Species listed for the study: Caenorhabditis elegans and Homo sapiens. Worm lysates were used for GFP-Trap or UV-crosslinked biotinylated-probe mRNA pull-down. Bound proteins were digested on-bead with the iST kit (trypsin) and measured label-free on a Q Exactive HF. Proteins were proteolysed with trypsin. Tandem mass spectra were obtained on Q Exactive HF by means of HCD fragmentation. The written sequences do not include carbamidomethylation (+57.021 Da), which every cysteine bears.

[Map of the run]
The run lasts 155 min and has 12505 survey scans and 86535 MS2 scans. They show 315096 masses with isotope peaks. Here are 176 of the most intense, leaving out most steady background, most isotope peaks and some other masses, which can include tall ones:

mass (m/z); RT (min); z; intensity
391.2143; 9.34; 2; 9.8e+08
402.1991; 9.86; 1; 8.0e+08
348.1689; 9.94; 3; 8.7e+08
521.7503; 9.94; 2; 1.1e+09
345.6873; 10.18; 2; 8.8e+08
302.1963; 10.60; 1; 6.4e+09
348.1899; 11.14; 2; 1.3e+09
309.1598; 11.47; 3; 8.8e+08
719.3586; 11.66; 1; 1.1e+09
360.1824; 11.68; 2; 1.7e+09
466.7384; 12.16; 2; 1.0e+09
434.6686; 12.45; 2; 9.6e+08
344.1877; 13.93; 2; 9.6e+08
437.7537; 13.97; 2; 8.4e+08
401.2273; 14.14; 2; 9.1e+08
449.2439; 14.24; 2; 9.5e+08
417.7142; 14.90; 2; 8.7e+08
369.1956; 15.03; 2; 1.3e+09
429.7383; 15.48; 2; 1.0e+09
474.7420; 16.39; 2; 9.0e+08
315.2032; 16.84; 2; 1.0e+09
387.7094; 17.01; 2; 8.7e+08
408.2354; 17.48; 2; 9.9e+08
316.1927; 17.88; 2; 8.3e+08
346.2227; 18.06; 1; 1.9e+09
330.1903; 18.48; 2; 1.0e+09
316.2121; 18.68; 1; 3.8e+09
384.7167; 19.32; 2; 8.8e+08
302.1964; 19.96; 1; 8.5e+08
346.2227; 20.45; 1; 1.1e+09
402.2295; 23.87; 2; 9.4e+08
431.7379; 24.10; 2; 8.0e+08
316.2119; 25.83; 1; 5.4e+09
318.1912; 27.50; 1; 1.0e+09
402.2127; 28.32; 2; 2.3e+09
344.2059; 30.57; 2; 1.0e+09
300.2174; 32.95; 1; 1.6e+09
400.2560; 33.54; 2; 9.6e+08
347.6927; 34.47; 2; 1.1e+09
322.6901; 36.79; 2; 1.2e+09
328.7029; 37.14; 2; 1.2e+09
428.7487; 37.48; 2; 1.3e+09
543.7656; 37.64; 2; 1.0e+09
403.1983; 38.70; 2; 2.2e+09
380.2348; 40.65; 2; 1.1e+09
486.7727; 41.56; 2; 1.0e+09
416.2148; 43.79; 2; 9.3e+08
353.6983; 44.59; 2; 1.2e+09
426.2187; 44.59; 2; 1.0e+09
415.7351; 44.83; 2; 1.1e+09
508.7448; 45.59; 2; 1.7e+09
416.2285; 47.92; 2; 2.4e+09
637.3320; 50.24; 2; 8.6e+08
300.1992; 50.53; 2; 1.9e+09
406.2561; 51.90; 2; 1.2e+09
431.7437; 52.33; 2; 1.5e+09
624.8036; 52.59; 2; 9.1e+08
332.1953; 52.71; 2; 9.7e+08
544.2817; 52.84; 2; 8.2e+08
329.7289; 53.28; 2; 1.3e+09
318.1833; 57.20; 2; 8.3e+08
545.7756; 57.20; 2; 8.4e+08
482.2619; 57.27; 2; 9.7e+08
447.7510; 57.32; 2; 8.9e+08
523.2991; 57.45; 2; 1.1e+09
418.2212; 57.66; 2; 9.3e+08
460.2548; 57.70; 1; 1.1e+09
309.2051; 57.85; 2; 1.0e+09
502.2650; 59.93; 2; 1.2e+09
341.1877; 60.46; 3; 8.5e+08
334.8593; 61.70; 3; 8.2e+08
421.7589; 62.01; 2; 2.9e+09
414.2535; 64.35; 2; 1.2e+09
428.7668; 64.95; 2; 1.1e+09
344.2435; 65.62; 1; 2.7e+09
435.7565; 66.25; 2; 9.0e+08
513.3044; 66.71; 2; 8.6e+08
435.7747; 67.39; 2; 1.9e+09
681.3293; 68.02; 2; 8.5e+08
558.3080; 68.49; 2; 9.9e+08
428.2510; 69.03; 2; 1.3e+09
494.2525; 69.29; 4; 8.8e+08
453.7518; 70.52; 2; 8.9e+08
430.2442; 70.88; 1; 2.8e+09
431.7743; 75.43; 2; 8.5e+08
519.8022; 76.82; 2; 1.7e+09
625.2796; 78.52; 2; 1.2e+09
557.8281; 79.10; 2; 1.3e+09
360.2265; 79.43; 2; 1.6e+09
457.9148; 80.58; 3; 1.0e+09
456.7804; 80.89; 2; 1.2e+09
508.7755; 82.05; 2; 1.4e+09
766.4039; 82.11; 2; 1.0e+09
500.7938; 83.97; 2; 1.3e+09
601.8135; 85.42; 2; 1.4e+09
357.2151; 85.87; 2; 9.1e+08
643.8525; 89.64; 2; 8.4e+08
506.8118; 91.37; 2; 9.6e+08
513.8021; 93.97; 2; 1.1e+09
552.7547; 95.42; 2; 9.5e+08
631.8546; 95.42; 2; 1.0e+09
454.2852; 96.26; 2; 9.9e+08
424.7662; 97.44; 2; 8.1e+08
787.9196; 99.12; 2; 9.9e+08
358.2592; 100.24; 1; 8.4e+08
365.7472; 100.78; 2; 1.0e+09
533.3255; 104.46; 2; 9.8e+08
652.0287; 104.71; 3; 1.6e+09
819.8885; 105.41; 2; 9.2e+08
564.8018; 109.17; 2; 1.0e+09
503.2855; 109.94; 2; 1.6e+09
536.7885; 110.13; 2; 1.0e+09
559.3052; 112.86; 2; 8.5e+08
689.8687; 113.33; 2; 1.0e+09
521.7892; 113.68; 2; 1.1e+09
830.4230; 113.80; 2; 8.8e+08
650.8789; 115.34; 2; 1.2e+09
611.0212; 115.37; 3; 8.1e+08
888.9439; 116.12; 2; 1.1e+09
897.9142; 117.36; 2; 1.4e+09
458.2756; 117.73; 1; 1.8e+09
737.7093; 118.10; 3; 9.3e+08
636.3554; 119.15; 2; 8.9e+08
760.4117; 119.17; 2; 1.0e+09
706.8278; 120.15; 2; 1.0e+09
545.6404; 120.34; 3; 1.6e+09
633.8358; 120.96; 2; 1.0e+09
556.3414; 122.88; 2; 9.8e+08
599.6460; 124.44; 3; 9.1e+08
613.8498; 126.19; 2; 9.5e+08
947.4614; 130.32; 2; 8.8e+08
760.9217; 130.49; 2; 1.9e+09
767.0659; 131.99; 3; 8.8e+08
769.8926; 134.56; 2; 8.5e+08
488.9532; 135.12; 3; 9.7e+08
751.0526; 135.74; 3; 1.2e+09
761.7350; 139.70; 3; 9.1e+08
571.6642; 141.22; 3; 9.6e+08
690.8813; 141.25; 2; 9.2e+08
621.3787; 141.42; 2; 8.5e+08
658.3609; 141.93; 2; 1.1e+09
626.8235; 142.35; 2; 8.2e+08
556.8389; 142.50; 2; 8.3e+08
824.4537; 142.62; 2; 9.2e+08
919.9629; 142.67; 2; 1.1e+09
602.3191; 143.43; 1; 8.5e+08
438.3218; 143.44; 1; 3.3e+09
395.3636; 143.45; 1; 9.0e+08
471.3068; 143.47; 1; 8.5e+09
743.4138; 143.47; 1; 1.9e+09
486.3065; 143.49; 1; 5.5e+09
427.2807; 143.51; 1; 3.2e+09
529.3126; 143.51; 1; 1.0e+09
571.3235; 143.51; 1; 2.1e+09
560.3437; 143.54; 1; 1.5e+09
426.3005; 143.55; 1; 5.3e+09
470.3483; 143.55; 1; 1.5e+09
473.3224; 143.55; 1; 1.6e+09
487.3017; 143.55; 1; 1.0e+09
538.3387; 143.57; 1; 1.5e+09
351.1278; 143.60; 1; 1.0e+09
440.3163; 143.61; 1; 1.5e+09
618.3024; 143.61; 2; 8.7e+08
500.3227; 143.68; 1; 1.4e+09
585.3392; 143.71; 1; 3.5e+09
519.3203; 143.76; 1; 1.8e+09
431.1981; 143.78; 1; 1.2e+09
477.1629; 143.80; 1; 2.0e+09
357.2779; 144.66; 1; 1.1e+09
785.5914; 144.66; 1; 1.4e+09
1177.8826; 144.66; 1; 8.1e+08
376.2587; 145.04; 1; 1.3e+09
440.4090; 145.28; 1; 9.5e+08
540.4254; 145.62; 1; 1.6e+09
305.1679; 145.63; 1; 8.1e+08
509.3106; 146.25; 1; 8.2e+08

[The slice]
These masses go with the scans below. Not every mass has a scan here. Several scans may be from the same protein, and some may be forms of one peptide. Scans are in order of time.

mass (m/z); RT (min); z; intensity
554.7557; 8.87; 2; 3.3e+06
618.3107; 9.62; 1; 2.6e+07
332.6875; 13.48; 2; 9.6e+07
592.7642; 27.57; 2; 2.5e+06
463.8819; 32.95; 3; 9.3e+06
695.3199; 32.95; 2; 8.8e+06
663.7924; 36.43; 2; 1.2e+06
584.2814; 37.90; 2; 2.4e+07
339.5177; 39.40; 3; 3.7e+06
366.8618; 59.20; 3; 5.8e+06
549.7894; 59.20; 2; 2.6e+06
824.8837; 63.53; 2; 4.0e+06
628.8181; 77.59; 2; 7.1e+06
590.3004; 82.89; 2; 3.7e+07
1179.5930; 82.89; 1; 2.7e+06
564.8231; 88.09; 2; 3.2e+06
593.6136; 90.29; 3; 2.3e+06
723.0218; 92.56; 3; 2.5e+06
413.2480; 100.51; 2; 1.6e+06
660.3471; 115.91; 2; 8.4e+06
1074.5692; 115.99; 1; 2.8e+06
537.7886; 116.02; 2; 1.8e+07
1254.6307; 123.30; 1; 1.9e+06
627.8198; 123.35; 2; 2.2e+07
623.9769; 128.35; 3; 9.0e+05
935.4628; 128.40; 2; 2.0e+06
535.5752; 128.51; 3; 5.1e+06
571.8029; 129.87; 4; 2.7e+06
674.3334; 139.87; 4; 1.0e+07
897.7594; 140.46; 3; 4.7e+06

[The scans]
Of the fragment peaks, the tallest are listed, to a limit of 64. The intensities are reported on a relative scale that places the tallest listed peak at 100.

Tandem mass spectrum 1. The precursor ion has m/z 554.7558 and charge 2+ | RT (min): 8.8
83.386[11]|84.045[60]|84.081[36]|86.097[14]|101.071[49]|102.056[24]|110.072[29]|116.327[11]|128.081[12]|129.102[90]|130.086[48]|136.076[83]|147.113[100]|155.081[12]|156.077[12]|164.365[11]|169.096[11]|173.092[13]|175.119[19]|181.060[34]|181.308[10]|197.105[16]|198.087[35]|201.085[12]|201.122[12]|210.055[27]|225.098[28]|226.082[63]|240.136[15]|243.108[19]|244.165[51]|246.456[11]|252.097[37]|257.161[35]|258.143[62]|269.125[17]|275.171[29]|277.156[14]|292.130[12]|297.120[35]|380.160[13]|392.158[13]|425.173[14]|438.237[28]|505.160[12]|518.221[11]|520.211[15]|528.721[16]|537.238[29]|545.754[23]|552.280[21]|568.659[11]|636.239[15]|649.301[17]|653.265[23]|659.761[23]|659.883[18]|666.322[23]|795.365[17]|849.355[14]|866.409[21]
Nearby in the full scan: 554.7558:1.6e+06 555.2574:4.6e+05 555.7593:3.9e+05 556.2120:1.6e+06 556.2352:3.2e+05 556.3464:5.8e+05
Interpretation: QNAENNYQK - 99%
From: Intermediate filament protein ifa-2 (mua-6, O02365)
Fragment annotation: 84.045 imm. E-H2O, 84.081 imm. K-NH3, 101.071 a1, 102.056 imm. E, 129.102 y1-H2O, 130.086 y1-NH3, 136.076 imm. Y, 147.113 y1, 225.098 b2-H2O, 226.082 b2-NH3, 243.108 b2, 257.161 y2-H2O, 258.143 y2-NH3, 275.171 y2, 292.130 internal YQ, 297.120 b3-NH3, 392.158 internal NNY, 425.173 b4-H2O, 438.237 y3, 545.754 p-H2O^2, 552.280 y4, 649.301 y5-NH3, 653.265 b6-H2O, 666.322 y5, 795.365 y6, 866.409 y7

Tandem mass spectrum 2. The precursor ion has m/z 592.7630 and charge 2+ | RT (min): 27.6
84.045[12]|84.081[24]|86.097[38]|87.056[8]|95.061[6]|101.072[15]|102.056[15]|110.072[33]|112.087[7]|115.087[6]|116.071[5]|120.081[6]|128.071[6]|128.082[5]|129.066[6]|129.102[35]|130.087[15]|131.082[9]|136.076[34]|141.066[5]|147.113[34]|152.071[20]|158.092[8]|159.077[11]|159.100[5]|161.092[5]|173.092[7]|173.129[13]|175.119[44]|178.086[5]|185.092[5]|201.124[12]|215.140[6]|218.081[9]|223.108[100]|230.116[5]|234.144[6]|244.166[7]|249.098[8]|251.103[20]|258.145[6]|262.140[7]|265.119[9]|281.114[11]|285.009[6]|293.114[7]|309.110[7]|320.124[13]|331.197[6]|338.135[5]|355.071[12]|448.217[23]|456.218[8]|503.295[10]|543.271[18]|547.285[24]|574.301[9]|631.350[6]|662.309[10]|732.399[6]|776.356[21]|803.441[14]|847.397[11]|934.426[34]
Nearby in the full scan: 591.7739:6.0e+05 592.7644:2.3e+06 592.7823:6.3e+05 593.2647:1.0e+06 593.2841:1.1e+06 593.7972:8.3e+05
Interpretation: SYSANDVGSER - 99%
From: Uncharacterized protein T19C3.4 (T19C3.4, Q10010)
Fragment annotation: 84.045 imm. E-H2O, 87.056 imm. N, 102.056 imm. E, 112.087 imm. R-NH3, 136.076 imm. Y, 158.092 y1-NH3, 175.119 y1, 223.108 a2, 251.103 b2, 320.124 b3-H2O, 338.135 b3, 448.217 y4, 547.285 y5, 662.309 y6, 776.356 y7, 847.397 y8, 934.426 y9

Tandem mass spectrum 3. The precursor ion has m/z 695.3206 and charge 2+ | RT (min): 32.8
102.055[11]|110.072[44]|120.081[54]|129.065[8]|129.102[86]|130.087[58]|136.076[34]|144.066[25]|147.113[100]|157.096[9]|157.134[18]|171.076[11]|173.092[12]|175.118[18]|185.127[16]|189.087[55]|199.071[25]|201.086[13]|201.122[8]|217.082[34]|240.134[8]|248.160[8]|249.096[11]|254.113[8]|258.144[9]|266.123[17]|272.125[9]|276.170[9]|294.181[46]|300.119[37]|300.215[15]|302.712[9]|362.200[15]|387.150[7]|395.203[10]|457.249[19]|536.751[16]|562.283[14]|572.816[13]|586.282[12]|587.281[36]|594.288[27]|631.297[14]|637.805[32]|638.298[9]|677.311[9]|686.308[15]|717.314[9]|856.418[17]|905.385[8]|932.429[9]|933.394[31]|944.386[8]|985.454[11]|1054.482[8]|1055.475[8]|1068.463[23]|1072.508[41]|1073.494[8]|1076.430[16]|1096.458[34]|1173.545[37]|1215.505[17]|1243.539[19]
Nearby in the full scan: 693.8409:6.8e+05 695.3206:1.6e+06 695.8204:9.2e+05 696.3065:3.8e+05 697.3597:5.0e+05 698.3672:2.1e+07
Interpretation: DTTSENREYFK - 99%
From: Intermediate filament protein ifa-2 (mua-6, O02365) (or a close relative)
Fragment annotation: 102.055 imm. E, 120.081 imm. F, 129.102 y1-H2O, 130.087 y1-NH3, 136.076 imm. Y, 147.113 y1, 189.087 a2, 199.071 b2-H2O, 217.082 b2, 276.170 y2-H2O, 294.181 y2, 300.119 b3-H2O, 387.150 b4-H2O, 457.249 y3, 536.751 y8^2, 586.282 y4, 587.281 y9^2, 637.805 y10^2, 686.308 p-H2O^2, 856.418 y6, 933.394 b8, 1054.482 y8-H2O, 1055.475 y8-NH3, 1068.463 a9, 1072.508 y8, 1096.458 b9, 1173.545 y9, 1243.539 b10

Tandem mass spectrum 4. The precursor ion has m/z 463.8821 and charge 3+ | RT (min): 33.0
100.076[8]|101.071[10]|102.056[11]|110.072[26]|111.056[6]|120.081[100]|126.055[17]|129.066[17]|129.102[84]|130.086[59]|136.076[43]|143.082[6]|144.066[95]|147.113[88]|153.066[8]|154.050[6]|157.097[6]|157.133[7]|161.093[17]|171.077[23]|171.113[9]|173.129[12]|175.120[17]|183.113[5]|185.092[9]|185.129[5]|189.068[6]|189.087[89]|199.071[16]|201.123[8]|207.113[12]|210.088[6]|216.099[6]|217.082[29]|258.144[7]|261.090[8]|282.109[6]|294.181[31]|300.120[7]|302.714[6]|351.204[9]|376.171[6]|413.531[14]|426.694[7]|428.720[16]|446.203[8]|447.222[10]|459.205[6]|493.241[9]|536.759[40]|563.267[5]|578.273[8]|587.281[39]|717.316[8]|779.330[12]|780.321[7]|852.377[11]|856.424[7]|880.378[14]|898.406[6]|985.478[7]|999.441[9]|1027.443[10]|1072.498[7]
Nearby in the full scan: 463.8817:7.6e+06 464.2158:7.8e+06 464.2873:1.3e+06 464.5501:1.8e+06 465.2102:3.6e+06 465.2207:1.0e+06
Same neutral mass as scan 3, in a different charge state and at about the same time. Shared peaks include scan 3's b2, y1, y2, y6, y8, y8^2 and y9^2.
Interpretation: DTTSENREYFK - 99%
From: Intermediate filament protein ifa-2 (mua-6, O02365) (or a close relative)
Fragment annotation: 102.056 imm. E, 120.081 imm. F, 129.102 y1-H2O, 130.086 y1-NH3, 136.076 imm. Y, 147.113 y1, 189.087 a2, 199.071 b2-H2O, 217.082 b2, 294.181 y2, 300.120 b3-H2O, 428.720 y6^2, 493.241 y7^2, 536.759 y8^2, 578.273 y9-H2O^2, 587.281 y9^2, 856.424 y6, 985.478 y7, 1072.498 y8

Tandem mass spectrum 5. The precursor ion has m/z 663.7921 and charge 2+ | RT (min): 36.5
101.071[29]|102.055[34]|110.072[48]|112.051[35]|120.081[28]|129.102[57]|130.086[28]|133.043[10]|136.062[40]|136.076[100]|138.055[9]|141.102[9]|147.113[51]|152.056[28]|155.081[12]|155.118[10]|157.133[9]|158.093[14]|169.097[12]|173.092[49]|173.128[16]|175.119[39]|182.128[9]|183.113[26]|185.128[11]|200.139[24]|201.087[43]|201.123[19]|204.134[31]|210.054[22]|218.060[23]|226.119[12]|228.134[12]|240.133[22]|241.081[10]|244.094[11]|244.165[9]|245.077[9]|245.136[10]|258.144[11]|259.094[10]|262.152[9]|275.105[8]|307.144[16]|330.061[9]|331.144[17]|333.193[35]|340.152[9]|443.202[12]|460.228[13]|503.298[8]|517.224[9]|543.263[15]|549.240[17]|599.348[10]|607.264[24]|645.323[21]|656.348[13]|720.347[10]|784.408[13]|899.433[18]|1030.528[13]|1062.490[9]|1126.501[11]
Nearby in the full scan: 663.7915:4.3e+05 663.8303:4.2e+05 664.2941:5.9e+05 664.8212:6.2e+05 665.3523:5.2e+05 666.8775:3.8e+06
Interpretation: AEYDQIM[Oxidation]NGNR - 99%
From: Intermediate filament protein ifa-2 (mua-6, O02365)
Fragment annotation: 101.071 imm. Q, 102.055 imm. E, 136.076 imm. Y, 158.093 y1-NH3, 173.092 a2, 175.119 y1, 201.087 b2, 443.202 y4-NH3, 460.228 y4, 543.263 y5-CH4SO, 607.264 y5, 656.348 y6-CH4SO, 720.347 y6, 784.408 y7-CH4SO, 899.433 y8-CH4SO, 1126.501 y9

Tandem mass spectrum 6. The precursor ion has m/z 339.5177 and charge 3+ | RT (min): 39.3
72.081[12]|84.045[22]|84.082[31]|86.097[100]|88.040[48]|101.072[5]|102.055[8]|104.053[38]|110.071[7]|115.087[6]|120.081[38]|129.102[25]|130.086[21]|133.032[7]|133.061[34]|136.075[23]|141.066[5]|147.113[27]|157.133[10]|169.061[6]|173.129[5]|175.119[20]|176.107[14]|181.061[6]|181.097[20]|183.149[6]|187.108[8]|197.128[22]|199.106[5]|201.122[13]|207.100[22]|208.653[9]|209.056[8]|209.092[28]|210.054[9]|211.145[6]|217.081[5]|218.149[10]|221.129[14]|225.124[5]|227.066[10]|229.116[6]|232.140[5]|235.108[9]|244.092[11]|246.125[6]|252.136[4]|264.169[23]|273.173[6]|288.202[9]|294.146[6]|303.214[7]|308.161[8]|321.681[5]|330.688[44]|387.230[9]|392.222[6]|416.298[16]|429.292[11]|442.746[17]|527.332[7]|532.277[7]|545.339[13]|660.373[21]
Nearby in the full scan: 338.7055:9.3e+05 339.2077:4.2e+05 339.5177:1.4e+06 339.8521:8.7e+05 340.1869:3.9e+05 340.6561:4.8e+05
Interpretation: DQLDELRK - 98%
From: Intermediate filament protein ifa-2 (mua-6, O02365) (or a close relative)
Fragment annotation: 84.045 imm. E-H2O, 84.082 imm. K-NH3, 86.097 imm. L/I, 88.040 a1, 101.072 imm. Q, 102.055 imm. E, 129.102 y1-H2O, 130.086 y1-NH3, 147.113 y1, 201.122 internal LD-CO, 208.653 y3^2, 227.066 b2-NH3, 229.116 internal LD, 244.092 b2, 264.169 y4-H2O^2, 273.173 y4^2, 303.214 y2, 321.681 y5-H2O^2, 330.688 y5^2, 387.230 y6^2, 416.298 y3, 442.746 y7-NH3^2, 527.332 y4-H2O, 545.339 y4, 660.373 y5

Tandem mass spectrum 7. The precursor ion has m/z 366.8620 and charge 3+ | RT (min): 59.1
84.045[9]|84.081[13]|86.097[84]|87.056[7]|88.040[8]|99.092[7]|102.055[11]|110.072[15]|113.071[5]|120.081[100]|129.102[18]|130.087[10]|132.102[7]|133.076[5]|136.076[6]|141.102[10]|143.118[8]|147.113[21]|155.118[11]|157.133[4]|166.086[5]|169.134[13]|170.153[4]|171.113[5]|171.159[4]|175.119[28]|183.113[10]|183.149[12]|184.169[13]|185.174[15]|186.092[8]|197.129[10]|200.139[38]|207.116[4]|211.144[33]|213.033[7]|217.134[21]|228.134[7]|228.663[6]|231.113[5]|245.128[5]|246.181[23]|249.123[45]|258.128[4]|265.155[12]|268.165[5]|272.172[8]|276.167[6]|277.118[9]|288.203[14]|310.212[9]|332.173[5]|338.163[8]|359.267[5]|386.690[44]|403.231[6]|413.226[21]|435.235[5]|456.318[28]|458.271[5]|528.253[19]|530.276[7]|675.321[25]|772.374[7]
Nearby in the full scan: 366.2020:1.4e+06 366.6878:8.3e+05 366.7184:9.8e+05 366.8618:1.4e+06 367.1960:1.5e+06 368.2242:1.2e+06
Interpretation: NIVPFDHTR - 99%
From: Tyrosine-protein phosphatase non-receptor type ptp-2 (ptp-2, G5EC24)
Fragment annotation: 86.097 imm. L/I, 87.056 a1, 88.040 imm. D, 110.072 imm. H, 120.081 imm. F, 169.134 internal VP-CO, 175.119 y1, 197.129 internal VP, 200.139 a2, 207.116 y3^2, 217.134 internal PF-CO, 228.134 b2, 245.128 internal PF, 258.128 y6^3, 276.167 y2, 310.212 internal IVP, 338.163 y5^2, 386.690 y6^2, 413.226 y3, 528.253 y4, 675.321 y5, 772.374 y6

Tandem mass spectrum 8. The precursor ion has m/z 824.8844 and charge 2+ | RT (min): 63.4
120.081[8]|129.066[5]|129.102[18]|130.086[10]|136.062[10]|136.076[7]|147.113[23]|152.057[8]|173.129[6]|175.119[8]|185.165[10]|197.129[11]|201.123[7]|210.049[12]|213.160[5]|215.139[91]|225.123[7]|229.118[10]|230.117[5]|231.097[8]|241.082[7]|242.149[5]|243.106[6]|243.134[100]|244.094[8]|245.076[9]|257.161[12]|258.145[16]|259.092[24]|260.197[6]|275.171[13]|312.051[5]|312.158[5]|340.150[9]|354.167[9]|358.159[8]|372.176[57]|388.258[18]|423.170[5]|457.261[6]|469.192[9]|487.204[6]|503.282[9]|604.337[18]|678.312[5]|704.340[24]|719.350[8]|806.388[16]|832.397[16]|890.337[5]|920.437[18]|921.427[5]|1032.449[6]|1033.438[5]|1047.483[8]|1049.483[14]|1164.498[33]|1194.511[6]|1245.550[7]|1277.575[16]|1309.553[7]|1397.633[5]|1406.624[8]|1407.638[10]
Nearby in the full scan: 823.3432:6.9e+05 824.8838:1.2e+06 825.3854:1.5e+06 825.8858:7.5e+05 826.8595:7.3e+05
Interpretation: IEELDENSDTDLQK - 99%
From: Uncharacterized protein T19C3.4 (T19C3.4, Q10010)
Fragment annotation: 129.102 y1-H2O, 130.086 y1-NH3, 147.113 y1, 201.123 internal LD-CO, 215.139 a2, 225.123 b2-H2O, 229.118 internal LD, 231.097 internal EE-CO, 241.082 internal EE-H2O, 242.149 internal LQ, 243.134 b2, 244.094 internal EN, 245.076 internal DE, 257.161 y2-H2O, 258.145 y2-NH3, 259.092 internal EE, 275.171 y2, 340.150 internal ELD-H2O, 354.167 b3-H2O, 358.159 internal ELD, 372.176 b3, 388.258 y3, 487.204 internal EELD, 503.282 y4, 604.337 y5, 719.350 y6, 806.388 y7, 920.437 y8, 1032.449 y9-NH3, 1049.483 y9, 1164.498 y10, 1277.575 y11, 1406.624 y12, 1407.638 y12+i

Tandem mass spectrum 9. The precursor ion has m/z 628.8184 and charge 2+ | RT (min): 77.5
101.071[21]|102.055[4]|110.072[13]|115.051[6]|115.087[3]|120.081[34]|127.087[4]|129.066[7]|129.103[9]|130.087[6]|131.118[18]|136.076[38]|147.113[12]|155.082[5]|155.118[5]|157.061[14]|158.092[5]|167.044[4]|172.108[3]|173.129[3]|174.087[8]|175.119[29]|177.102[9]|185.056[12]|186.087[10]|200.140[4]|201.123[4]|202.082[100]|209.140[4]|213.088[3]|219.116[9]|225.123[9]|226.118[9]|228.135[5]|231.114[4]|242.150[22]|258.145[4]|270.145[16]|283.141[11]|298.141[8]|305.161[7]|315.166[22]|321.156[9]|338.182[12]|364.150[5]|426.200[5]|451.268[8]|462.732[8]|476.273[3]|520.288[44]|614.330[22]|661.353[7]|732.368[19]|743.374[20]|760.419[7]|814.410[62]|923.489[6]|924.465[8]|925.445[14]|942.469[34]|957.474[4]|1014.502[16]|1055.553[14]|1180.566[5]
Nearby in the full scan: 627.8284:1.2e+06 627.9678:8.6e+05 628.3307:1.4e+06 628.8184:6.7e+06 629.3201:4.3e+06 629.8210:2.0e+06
Interpretation: SNLQAEYLYR - 99%
From: Probable NADH dehydrogenase [ubiquinone] iron-sulfur protein 8, mitochondrial (ndus-8, Q22619)
Fragment annotation: 101.071 imm. Q, 102.055 imm. E, 136.076 imm. Y, 158.092 y1-NH3, 174.087 a2, 175.119 y1, 185.056 b2-NH3, 200.140 internal NL-CO, 202.082 b2, 228.135 internal NL, 242.150 internal LQ, 298.141 b3-NH3, 315.166 b3, 321.156 y2-NH3, 338.182 y2, 364.150 internal AEY, 426.200 b4-NH3, 451.268 y3, 462.732 y7-H2O^2, 614.330 y4, 743.374 y5, 814.410 y6, 924.465 y7-H2O, 925.445 y7-NH3, 942.469 y7, 1055.553 y8

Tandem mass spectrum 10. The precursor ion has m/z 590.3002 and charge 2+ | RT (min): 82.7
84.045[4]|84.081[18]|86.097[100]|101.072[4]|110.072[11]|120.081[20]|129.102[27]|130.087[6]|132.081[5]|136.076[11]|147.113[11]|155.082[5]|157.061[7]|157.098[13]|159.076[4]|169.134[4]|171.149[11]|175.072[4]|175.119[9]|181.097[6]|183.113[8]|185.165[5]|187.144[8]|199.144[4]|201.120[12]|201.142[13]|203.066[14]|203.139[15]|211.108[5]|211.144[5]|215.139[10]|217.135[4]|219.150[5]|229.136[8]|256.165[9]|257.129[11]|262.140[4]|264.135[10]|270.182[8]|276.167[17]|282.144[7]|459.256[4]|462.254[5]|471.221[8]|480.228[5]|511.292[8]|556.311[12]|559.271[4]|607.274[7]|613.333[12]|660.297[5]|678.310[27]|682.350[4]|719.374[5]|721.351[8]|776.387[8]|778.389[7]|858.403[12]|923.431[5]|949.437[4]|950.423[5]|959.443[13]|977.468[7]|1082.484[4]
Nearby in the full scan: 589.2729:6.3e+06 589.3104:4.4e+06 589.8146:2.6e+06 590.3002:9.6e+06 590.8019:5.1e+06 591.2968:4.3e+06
Interpretation: KTDFDAPTTLA - 90%
From: Lysine--tRNA ligase (kars-1, Q22099)
Fragment annotation: 84.081 imm. K-NH3, 86.097 imm. L/I, 120.081 imm. F, 203.139 y2, 480.228 b9-H2O^2, 607.274 b5, 660.297 b6-H2O, 678.310 b6, 858.403 b8-H2O, 959.443 b9-H2O, 977.468 b9

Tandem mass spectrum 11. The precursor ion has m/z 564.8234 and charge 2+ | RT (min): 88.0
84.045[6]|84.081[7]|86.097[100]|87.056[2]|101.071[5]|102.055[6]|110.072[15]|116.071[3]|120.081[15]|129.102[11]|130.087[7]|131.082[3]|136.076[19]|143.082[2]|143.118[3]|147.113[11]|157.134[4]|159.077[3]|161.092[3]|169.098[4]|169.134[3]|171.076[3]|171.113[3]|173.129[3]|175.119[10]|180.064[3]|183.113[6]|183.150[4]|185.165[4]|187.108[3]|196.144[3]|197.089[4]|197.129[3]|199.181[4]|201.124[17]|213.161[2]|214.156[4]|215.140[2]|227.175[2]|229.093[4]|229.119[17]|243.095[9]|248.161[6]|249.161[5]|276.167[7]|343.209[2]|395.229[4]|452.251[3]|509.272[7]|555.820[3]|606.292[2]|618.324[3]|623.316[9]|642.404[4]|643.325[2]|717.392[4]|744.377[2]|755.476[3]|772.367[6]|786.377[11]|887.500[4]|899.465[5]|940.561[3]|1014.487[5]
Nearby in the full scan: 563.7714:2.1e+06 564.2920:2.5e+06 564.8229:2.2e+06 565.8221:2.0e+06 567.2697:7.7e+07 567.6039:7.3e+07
Interpretation: STGGALSLVAPR - 70%
From: Major facilitator superfamily (MFS) profile domain-containing protein (CELE_T25D3.4, Q965I9), if the peptide is right
Fragment annotation: 86.097 imm. L/I, 161.092 a2, 171.076 b2-H2O, 175.119 y1, 343.209 y3, 555.820 p-H2O^2, 642.404 y6, 755.476 y7, 940.561 y10

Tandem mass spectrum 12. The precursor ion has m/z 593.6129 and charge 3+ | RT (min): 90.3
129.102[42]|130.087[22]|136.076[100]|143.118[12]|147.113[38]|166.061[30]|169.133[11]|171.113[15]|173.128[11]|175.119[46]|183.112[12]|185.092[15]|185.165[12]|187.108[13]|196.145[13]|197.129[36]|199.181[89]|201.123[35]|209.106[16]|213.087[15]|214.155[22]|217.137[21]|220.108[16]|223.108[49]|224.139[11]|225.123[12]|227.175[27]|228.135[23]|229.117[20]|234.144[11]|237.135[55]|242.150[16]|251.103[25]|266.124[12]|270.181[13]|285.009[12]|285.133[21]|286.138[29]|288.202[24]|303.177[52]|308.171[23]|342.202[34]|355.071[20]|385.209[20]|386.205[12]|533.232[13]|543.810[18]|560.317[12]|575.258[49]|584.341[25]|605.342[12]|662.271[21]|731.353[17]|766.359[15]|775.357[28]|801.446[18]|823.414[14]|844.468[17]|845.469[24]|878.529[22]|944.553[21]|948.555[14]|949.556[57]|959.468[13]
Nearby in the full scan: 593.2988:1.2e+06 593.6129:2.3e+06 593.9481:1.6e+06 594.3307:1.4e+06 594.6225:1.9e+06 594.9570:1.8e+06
Interpretation: QIEDLNYQLEDDQR - 45%; QLEDLNYQLEDDQR - 45%
From: Intermediate filament protein ifa-2 (mua-6, O02365) (or a close relative)
Fragment annotation for the leading candidate: 136.076 imm. Y, 175.119 y1, 214.155 a2, 224.139 b2-H2O, 225.123 b2-NH3, 242.150 b2, 303.177 y2, 533.232 y4, 662.271 y5, 775.357 y6

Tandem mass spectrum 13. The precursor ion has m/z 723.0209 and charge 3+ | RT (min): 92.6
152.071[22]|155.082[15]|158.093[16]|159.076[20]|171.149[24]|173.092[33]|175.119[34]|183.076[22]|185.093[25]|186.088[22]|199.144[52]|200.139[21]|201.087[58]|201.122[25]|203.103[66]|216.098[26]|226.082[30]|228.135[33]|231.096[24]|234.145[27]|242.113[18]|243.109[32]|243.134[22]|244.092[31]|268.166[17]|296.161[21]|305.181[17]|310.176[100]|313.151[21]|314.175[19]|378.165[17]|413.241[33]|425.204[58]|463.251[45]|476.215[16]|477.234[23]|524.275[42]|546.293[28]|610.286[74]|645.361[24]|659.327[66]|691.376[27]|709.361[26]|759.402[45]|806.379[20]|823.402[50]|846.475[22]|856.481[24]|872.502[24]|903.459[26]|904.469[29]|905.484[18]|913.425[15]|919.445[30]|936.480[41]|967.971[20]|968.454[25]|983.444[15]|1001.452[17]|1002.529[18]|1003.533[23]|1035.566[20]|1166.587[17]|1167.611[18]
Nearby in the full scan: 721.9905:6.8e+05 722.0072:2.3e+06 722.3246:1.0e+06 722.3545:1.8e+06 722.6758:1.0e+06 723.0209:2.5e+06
Interpretation: none found

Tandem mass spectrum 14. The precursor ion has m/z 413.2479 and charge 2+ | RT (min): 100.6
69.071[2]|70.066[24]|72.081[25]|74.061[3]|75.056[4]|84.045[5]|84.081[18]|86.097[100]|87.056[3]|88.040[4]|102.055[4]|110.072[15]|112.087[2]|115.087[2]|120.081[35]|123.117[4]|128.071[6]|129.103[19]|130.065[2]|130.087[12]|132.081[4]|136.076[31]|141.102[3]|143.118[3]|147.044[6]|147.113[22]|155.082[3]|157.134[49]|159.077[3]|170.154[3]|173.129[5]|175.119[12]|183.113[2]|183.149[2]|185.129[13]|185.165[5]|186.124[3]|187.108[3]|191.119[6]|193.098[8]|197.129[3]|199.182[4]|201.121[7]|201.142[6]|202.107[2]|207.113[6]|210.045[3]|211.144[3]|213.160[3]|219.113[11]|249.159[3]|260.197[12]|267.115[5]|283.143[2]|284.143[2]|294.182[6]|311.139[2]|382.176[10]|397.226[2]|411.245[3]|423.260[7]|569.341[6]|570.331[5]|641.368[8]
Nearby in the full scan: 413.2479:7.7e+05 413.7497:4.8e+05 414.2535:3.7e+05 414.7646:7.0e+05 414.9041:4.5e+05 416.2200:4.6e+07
Interpretation: ALAFYLK - 80%
From: Tyrosine-protein phosphatase non-receptor type ptp-2 (ptp-2, G5EC24), if the peptide is right
Fragment annotation: 84.081 imm. K-NH3, 86.097 imm. L/I, 120.081 imm. F, 129.103 y1-H2O, 130.087 y1-NH3, 136.076 imm. Y, 147.113 y1, 157.134 a2, 185.129 b2, 191.119 internal AF-CO, 219.113 internal AF, 260.197 y2, 283.143 internal FY-CO, 311.139 internal FY, 382.176 internal AFY, 423.260 y3, 570.331 y4, 641.368 y5

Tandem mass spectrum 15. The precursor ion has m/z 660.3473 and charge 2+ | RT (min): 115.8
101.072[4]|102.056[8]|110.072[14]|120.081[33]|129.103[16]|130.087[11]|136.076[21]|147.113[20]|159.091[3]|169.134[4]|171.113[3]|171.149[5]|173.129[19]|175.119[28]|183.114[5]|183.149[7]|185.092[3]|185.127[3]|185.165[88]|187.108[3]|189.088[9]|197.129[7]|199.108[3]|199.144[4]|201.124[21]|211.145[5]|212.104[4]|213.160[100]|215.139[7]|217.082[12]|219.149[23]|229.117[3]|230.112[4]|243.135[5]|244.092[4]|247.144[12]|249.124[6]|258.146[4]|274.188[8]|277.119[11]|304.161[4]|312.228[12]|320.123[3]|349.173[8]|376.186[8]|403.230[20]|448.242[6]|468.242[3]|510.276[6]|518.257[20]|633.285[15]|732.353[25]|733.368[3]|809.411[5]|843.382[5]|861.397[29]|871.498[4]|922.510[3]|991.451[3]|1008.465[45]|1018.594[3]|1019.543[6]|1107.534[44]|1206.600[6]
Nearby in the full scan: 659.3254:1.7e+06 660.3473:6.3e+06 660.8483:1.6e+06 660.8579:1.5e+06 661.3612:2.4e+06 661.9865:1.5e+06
Interpretation: IVVFEVDDVER - 99%
From: DNA damage-binding protein 1 (ddb-1, Q21554)
Fragment annotation: 102.056 imm. E, 120.081 imm. F, 171.149 internal VV-CO, 175.119 y1, 185.165 a2, 199.144 internal VV, 201.124 internal EV-CO, 213.160 b2, 219.149 internal VF-CO, 229.117 internal EV, 247.144 internal VF, 249.124 internal FE-CO, 277.119 internal FE, 304.161 y2, 312.228 b3, 376.186 internal VFE, 403.230 y3, 518.257 y4, 633.285 y5, 732.353 y6, 843.382 y7-H2O, 861.397 y7, 1008.465 y8, 1107.534 y9, 1206.600 y10

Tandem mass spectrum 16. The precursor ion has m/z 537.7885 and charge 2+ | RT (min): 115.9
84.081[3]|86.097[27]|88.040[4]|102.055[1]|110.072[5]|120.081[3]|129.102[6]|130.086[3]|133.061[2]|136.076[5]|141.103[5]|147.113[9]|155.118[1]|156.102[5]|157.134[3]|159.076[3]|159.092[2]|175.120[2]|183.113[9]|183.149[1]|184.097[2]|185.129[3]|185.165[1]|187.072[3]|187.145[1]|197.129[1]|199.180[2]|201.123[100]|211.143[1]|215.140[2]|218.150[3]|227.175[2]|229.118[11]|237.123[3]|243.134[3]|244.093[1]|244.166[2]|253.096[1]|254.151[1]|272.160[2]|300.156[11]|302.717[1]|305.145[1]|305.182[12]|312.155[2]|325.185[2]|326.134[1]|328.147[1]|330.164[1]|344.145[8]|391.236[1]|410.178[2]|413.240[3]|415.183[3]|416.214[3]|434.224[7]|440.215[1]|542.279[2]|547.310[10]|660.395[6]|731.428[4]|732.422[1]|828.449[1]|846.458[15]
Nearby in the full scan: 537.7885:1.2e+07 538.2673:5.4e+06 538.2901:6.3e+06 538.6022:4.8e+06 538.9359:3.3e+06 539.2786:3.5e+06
Interpretation: DIDALLESAK - 99%
From: Uncharacterized protein T19C3.4 (T19C3.4, Q10010)
Fragment annotation: 84.081 imm. K-NH3, 86.097 imm. L/I, 88.040 a1, 102.055 imm. E, 129.102 y1-H2O, 130.086 y1-NH3, 147.113 y1, 157.134 internal AL-CO, 159.076 internal SA, 185.129 internal AL, 187.072 internal DA, 199.180 internal LL-CO, 201.123 a2, 215.140 internal LE-CO, 218.150 y2, 227.175 internal LL, 229.118 b2, 243.134 internal LE, 300.156 internal IDA, 305.182 y3, 312.155 internal LES-H2O, 326.134 b3-H2O, 330.164 internal LES, 344.145 b3, 413.240 internal IDAL, 415.183 b4, 416.214 y4-H2O, 434.224 y4, 547.310 y5, 660.395 y6, 731.428 y7, 828.449 y8-H2O, 846.458 y8

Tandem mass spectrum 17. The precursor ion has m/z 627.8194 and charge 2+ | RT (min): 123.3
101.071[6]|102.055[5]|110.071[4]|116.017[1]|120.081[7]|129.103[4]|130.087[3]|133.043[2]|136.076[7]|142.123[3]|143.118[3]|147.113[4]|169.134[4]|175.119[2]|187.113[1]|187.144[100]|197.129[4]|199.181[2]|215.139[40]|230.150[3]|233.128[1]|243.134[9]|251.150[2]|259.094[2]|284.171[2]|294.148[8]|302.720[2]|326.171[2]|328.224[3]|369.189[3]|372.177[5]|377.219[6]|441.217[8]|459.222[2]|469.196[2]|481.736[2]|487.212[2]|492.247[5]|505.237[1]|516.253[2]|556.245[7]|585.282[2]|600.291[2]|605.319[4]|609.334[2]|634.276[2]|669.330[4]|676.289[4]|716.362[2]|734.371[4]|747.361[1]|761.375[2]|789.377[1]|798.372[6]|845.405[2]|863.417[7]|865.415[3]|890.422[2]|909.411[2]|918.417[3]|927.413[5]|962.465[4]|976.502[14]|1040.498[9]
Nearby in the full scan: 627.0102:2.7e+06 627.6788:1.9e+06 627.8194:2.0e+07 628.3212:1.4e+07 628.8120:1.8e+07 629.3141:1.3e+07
Interpretation: TILEEIDFM[Oxidation]K - 99%
From: Intermediate filament protein ifa-2 (mua-6, O02365) (or a close relative)
Fragment annotation: 102.055 imm. E, 120.081 imm. F, 129.103 y1-H2O, 130.087 y1-NH3, 147.113 y1, 187.144 a2, 197.129 b2-H2O, 215.139 b2, 230.150 y2-CH4SO, 243.134 internal LE, 259.094 internal EE, 294.148 y2, 328.224 b3, 372.177 internal LEE, 377.219 y3-CH4SO, 441.217 y3, 492.247 y4-CH4SO, 556.245 y4, 669.330 y5, 734.371 y6-CH4SO, 798.372 y6, 863.417 y7-CH4SO, 909.411 y7-H2O, 927.413 y7, 976.502 y8-CH4SO, 1040.498 y8

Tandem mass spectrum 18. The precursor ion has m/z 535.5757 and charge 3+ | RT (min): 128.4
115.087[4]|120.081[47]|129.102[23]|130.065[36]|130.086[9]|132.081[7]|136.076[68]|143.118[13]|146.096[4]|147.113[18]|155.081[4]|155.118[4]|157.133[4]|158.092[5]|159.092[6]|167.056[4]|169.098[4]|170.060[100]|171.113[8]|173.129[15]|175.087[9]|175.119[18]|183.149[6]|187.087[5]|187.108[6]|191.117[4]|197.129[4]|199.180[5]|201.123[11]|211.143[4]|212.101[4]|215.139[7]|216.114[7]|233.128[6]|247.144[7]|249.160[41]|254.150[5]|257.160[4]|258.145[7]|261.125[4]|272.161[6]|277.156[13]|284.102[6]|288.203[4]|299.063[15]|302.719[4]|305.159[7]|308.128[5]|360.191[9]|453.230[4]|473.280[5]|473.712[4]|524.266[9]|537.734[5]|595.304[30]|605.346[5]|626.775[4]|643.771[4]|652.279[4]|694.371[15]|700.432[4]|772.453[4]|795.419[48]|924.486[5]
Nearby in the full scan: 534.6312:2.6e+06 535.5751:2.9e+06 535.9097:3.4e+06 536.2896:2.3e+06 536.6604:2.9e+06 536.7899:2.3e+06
Interpretation: no confident match
Some peaks fit a peptide that may have been co-isolated: YLTVAAMFR, charge 2, m/z 536.29; its peaks: 175.119 y1, 277.156 b2, 453.230 y3, 524.266 y4, 595.304 y5, 694.371 y6, 795.419 y7

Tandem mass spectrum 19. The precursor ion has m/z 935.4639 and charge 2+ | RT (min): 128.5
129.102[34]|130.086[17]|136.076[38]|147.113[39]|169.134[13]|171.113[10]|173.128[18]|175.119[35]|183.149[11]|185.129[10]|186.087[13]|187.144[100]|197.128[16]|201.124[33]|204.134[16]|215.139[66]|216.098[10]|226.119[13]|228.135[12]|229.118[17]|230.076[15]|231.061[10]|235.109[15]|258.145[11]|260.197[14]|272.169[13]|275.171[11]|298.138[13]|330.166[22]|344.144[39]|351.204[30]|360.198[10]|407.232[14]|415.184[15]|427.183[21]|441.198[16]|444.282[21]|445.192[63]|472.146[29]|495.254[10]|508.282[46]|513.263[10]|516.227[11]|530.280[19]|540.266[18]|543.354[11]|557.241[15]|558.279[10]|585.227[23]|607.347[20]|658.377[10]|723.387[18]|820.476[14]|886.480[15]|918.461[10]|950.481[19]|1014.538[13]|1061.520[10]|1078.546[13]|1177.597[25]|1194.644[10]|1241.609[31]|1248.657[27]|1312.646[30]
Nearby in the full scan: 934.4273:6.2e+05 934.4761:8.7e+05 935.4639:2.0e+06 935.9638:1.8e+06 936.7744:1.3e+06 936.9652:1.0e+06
Interpretation: TLDDIAYQDEVVTM[Oxidation]LK - 99%
From: Replication factor C subunit 4 (rfc-4, P53016)
Fragment annotation: 129.102 y1-H2O, 130.086 y1-NH3, 136.076 imm. Y, 147.113 y1, 173.128 internal VT-CO, 185.129 internal IA, 187.144 a2, 197.128 b2-H2O, 201.124 internal VT, 215.139 b2, 229.118 internal LD, 231.061 internal DD, 235.109 internal AY, 260.197 y2, 330.166 b3, 344.144 internal LDD, 407.232 y3, 415.184 internal DDIA, 427.183 b4-H2O, 444.282 y4-CH4SO, 445.192 b4, 508.282 y4, 530.280 a5, 540.266 b5-H2O, 543.354 y5-CH4SO, 558.279 b5, 607.347 y5, 950.481 y8, 1061.520 y9-NH3, 1078.546 y9, 1241.609 y10, 1312.646 y11

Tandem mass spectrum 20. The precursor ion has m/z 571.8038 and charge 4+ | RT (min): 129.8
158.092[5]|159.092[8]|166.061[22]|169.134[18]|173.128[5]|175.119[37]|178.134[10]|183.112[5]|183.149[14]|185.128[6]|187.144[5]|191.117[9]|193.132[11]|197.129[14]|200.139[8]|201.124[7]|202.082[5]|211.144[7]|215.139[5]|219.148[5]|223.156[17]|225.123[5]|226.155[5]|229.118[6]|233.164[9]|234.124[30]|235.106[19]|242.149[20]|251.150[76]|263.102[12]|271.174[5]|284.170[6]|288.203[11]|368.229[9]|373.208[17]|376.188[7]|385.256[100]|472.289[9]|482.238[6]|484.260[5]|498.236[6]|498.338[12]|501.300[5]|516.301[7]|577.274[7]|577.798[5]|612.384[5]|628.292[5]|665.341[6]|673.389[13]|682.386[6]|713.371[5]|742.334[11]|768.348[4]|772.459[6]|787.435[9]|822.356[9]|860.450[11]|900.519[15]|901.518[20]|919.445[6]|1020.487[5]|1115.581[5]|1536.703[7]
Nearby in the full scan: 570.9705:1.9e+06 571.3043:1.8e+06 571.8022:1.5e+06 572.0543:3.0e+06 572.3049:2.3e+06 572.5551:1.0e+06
Interpretation: LHPVWDQVGHTLSDSNLPIR - 90%
From: Thioredoxin domain-containing protein (CELE_ZK973.11, Q9N4L6)
Fragment annotation: 158.092 y1-NH3, 159.092 imm. W, 169.134 internal PV-CO, 173.128 internal LS-CO, 175.119 y1, 183.112 internal LS-H2O, 183.149 internal LP-CO, 187.144 internal TL-CO, 193.132 y3^2, 197.129 internal PV, 201.124 internal LS, 202.082 internal SN, 211.144 internal LP, 215.139 internal TL, 223.156 a2, 251.150 b2, 271.174 y2-NH3, 288.203 y2, 368.229 y3-NH3, 385.256 y3, 498.236 internal PVWD, 498.338 y4, 612.384 y5, 682.386 y6-NH3

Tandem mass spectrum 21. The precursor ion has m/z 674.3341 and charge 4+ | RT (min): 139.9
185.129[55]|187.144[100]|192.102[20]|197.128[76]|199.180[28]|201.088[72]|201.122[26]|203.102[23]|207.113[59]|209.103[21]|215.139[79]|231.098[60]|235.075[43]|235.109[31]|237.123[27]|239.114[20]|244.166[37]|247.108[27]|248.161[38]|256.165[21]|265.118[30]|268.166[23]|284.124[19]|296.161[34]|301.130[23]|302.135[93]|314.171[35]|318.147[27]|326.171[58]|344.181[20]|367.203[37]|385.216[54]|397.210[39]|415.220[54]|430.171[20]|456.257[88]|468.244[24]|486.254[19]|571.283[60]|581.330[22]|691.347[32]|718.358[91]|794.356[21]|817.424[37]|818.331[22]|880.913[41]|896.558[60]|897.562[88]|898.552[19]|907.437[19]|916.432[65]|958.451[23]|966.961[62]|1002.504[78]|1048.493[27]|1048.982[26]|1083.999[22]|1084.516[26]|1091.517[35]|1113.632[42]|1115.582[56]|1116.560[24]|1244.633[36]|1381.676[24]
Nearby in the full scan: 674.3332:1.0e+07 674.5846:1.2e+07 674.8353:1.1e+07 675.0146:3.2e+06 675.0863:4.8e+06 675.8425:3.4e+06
Interpretation: LTEALAYTASEYHEIGQVFDAHTK - 99%
From: Sorting nexin lst-4 (lst-4, Q8I4E2)
Fragment annotation: 185.129 internal AL, 187.144 a2, 197.128 b2-H2O, 201.088 internal EA, 203.102 internal TE-CO, 207.113 internal AY-CO, 209.103 internal AH, 215.139 b2, 231.098 internal TE, 235.109 internal AY, 237.123 internal YT-CO, 239.114 internal HT, 247.108 internal YT-H2O, 248.161 y2, 256.165 internal ALA, 265.118 internal YT, 284.124 internal TEA-H2O, 296.161 internal EAL-H2O, 301.130 internal YH, 302.135 internal TEA, 314.171 internal EAL, 326.171 b3-H2O, 344.181 b3, 367.203 y3-H2O, 385.216 y3, 397.210 b4-H2O, 415.220 b4, 430.171 internal EYH, 456.257 y4, 571.283 y5, 581.330 b6-H2O, 691.347 y12^2, 718.358 y6, 817.424 y7, 880.913 y15^2, 907.437 y16-H2O^2, 916.432 y16^2, 958.451 y17-NH3^2, 966.961 y17^2, 1002.504 y9, 1048.493 y18^2, 1083.999 y19^2, 1115.582 y10, 1244.633 y11, 1381.676 y12

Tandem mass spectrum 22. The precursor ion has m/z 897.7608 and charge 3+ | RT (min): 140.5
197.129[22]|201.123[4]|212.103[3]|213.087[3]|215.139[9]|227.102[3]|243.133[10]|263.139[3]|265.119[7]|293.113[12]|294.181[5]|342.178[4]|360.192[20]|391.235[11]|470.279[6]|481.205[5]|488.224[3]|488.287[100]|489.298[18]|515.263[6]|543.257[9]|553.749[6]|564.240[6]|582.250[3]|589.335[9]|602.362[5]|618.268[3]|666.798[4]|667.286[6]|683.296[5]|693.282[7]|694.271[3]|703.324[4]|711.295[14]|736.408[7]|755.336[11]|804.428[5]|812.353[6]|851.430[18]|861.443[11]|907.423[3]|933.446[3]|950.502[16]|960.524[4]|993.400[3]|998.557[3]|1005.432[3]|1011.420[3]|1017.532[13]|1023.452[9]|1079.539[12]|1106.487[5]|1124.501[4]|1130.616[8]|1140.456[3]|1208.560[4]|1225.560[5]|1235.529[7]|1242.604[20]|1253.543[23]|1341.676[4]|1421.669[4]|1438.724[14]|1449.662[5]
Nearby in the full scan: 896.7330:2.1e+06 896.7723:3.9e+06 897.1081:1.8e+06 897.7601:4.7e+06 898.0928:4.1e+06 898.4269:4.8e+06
Interpretation: IEYHPN[Deamidated]GPNTEPVYEVDFTPPFK - 98%
From: Lysine--tRNA ligase (kars-1, Q22099)
Fragment annotation: 197.129 internal PV, 212.103 internal PN, 213.087 internal PN[Deamidated], 215.139 a2, 227.102 internal EP, 243.133 b2, 263.139 internal VY, 265.119 internal EY-CO, 293.113 internal EY, 294.181 y2, 360.192 y6-NH3^2, 391.235 y3, 470.279 y4-H2O, 481.205 internal PN[Deamidated]GPN, 488.287 y4, 515.263 a4, 543.257 b4, 553.749 b10-H2O^2, 582.250 internal PN[Deamidated]GPNT, 589.335 y5, 618.268 b11-H2O^2, 666.798 b12-H2O^2, 667.286 b12-NH3^2, 736.408 y6, 755.336 b6, 812.353 b7, 851.430 y7, 950.502 y8, 1023.452 b9, 1079.539 y9, 1106.487 b10-H2O, 1124.501 b10, 1235.529 b11-H2O, 1242.604 y10, 1253.543 b11, 1341.676 y11, 1421.669 a13, 1438.724 y12, 1449.662 b13

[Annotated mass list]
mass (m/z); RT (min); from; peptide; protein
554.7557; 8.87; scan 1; QNAENNYQK; mua-6
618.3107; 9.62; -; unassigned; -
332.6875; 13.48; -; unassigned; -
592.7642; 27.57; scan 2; SYSANDVGSER; T19C3.4
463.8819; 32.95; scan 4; DTTSENREYFK; mua-6 (or a close relative)
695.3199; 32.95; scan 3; DTTSENREYFK; mua-6 (or a close relative)
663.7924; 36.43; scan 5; AEYDQIM[Oxidation]NGNR; mua-6
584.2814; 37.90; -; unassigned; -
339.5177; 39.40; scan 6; DQLDELRK; mua-6 (or a close relative)
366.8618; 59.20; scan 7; NIVPFDHTR; ptp-2
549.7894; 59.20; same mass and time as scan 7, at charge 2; NIVPFDHTR; ptp-2
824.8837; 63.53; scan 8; IEELDENSDTDLQK; T19C3.4
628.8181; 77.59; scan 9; SNLQAEYLYR; ndus-8
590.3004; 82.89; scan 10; KTDFDAPTTLA; kars-1
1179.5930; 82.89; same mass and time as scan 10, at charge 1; KTDFDAPTTLA; kars-1
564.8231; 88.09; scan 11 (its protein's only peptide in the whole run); STGGALSLVAPR (uncertain); Major facilitator superfamily (MFS) profile domain-containing protein (Q965I9), if the peptide is right (rests on one peptide)
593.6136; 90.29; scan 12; QIEDLNYQLEDDQR (I or L uncertain); mua-6 (or a close relative)
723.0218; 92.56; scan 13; unassigned; -
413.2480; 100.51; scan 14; ALAFYLK (uncertain); ptp-2, if the peptide is right
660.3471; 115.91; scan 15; IVVFEVDDVER; ddb-1
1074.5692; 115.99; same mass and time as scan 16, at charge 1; DIDALLESAK; T19C3.4
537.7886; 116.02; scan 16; DIDALLESAK; T19C3.4
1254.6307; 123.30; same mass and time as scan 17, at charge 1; TILEEIDFM[Oxidation]K; mua-6 (or a close relative)
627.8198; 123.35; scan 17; TILEEIDFM[Oxidation]K; mua-6 (or a close relative)
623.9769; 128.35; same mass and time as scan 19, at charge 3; TLDDIAYQDEVVTM[Oxidation]LK; rfc-4
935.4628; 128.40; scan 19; TLDDIAYQDEVVTM[Oxidation]LK; rfc-4
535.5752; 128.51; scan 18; unassigned; -
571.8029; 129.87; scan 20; LHPVWDQVGHTLSDSNLPIR; Thioredoxin domain-containing protein (Q9N4L6)
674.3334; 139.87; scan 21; LTEALAYTASEYHEIGQVFDAHTK; lst-4
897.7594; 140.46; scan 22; IEYHPN[Deamidated]GPNTEPVYEVDFTPPFK; kars-1

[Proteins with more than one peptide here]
- Scans 1, 3, 4, 5, 6, 12 and 17: 6 peptides of Intermediate filament protein ifa-2 (mua-6, O02365). These scans cover residues 151-158, 239-248, 265-275, 287-297, 318-326 and 356-369 of its 581 residues. 4 of the peptides could also come from a close relative.
- Scans 2, 8 and 16: 3 peptides of Uncharacterized protein T19C3.4 (T19C3.4, Q10010). These scans cover residues 102-111, 151-161 and 173-186 of its 229 residues.
- Scans 10 and 22: 2 peptides of Lysine--tRNA ligase (kars-1, Q22099). These scans cover residues 350-372 and 562-572 of its 572 residues.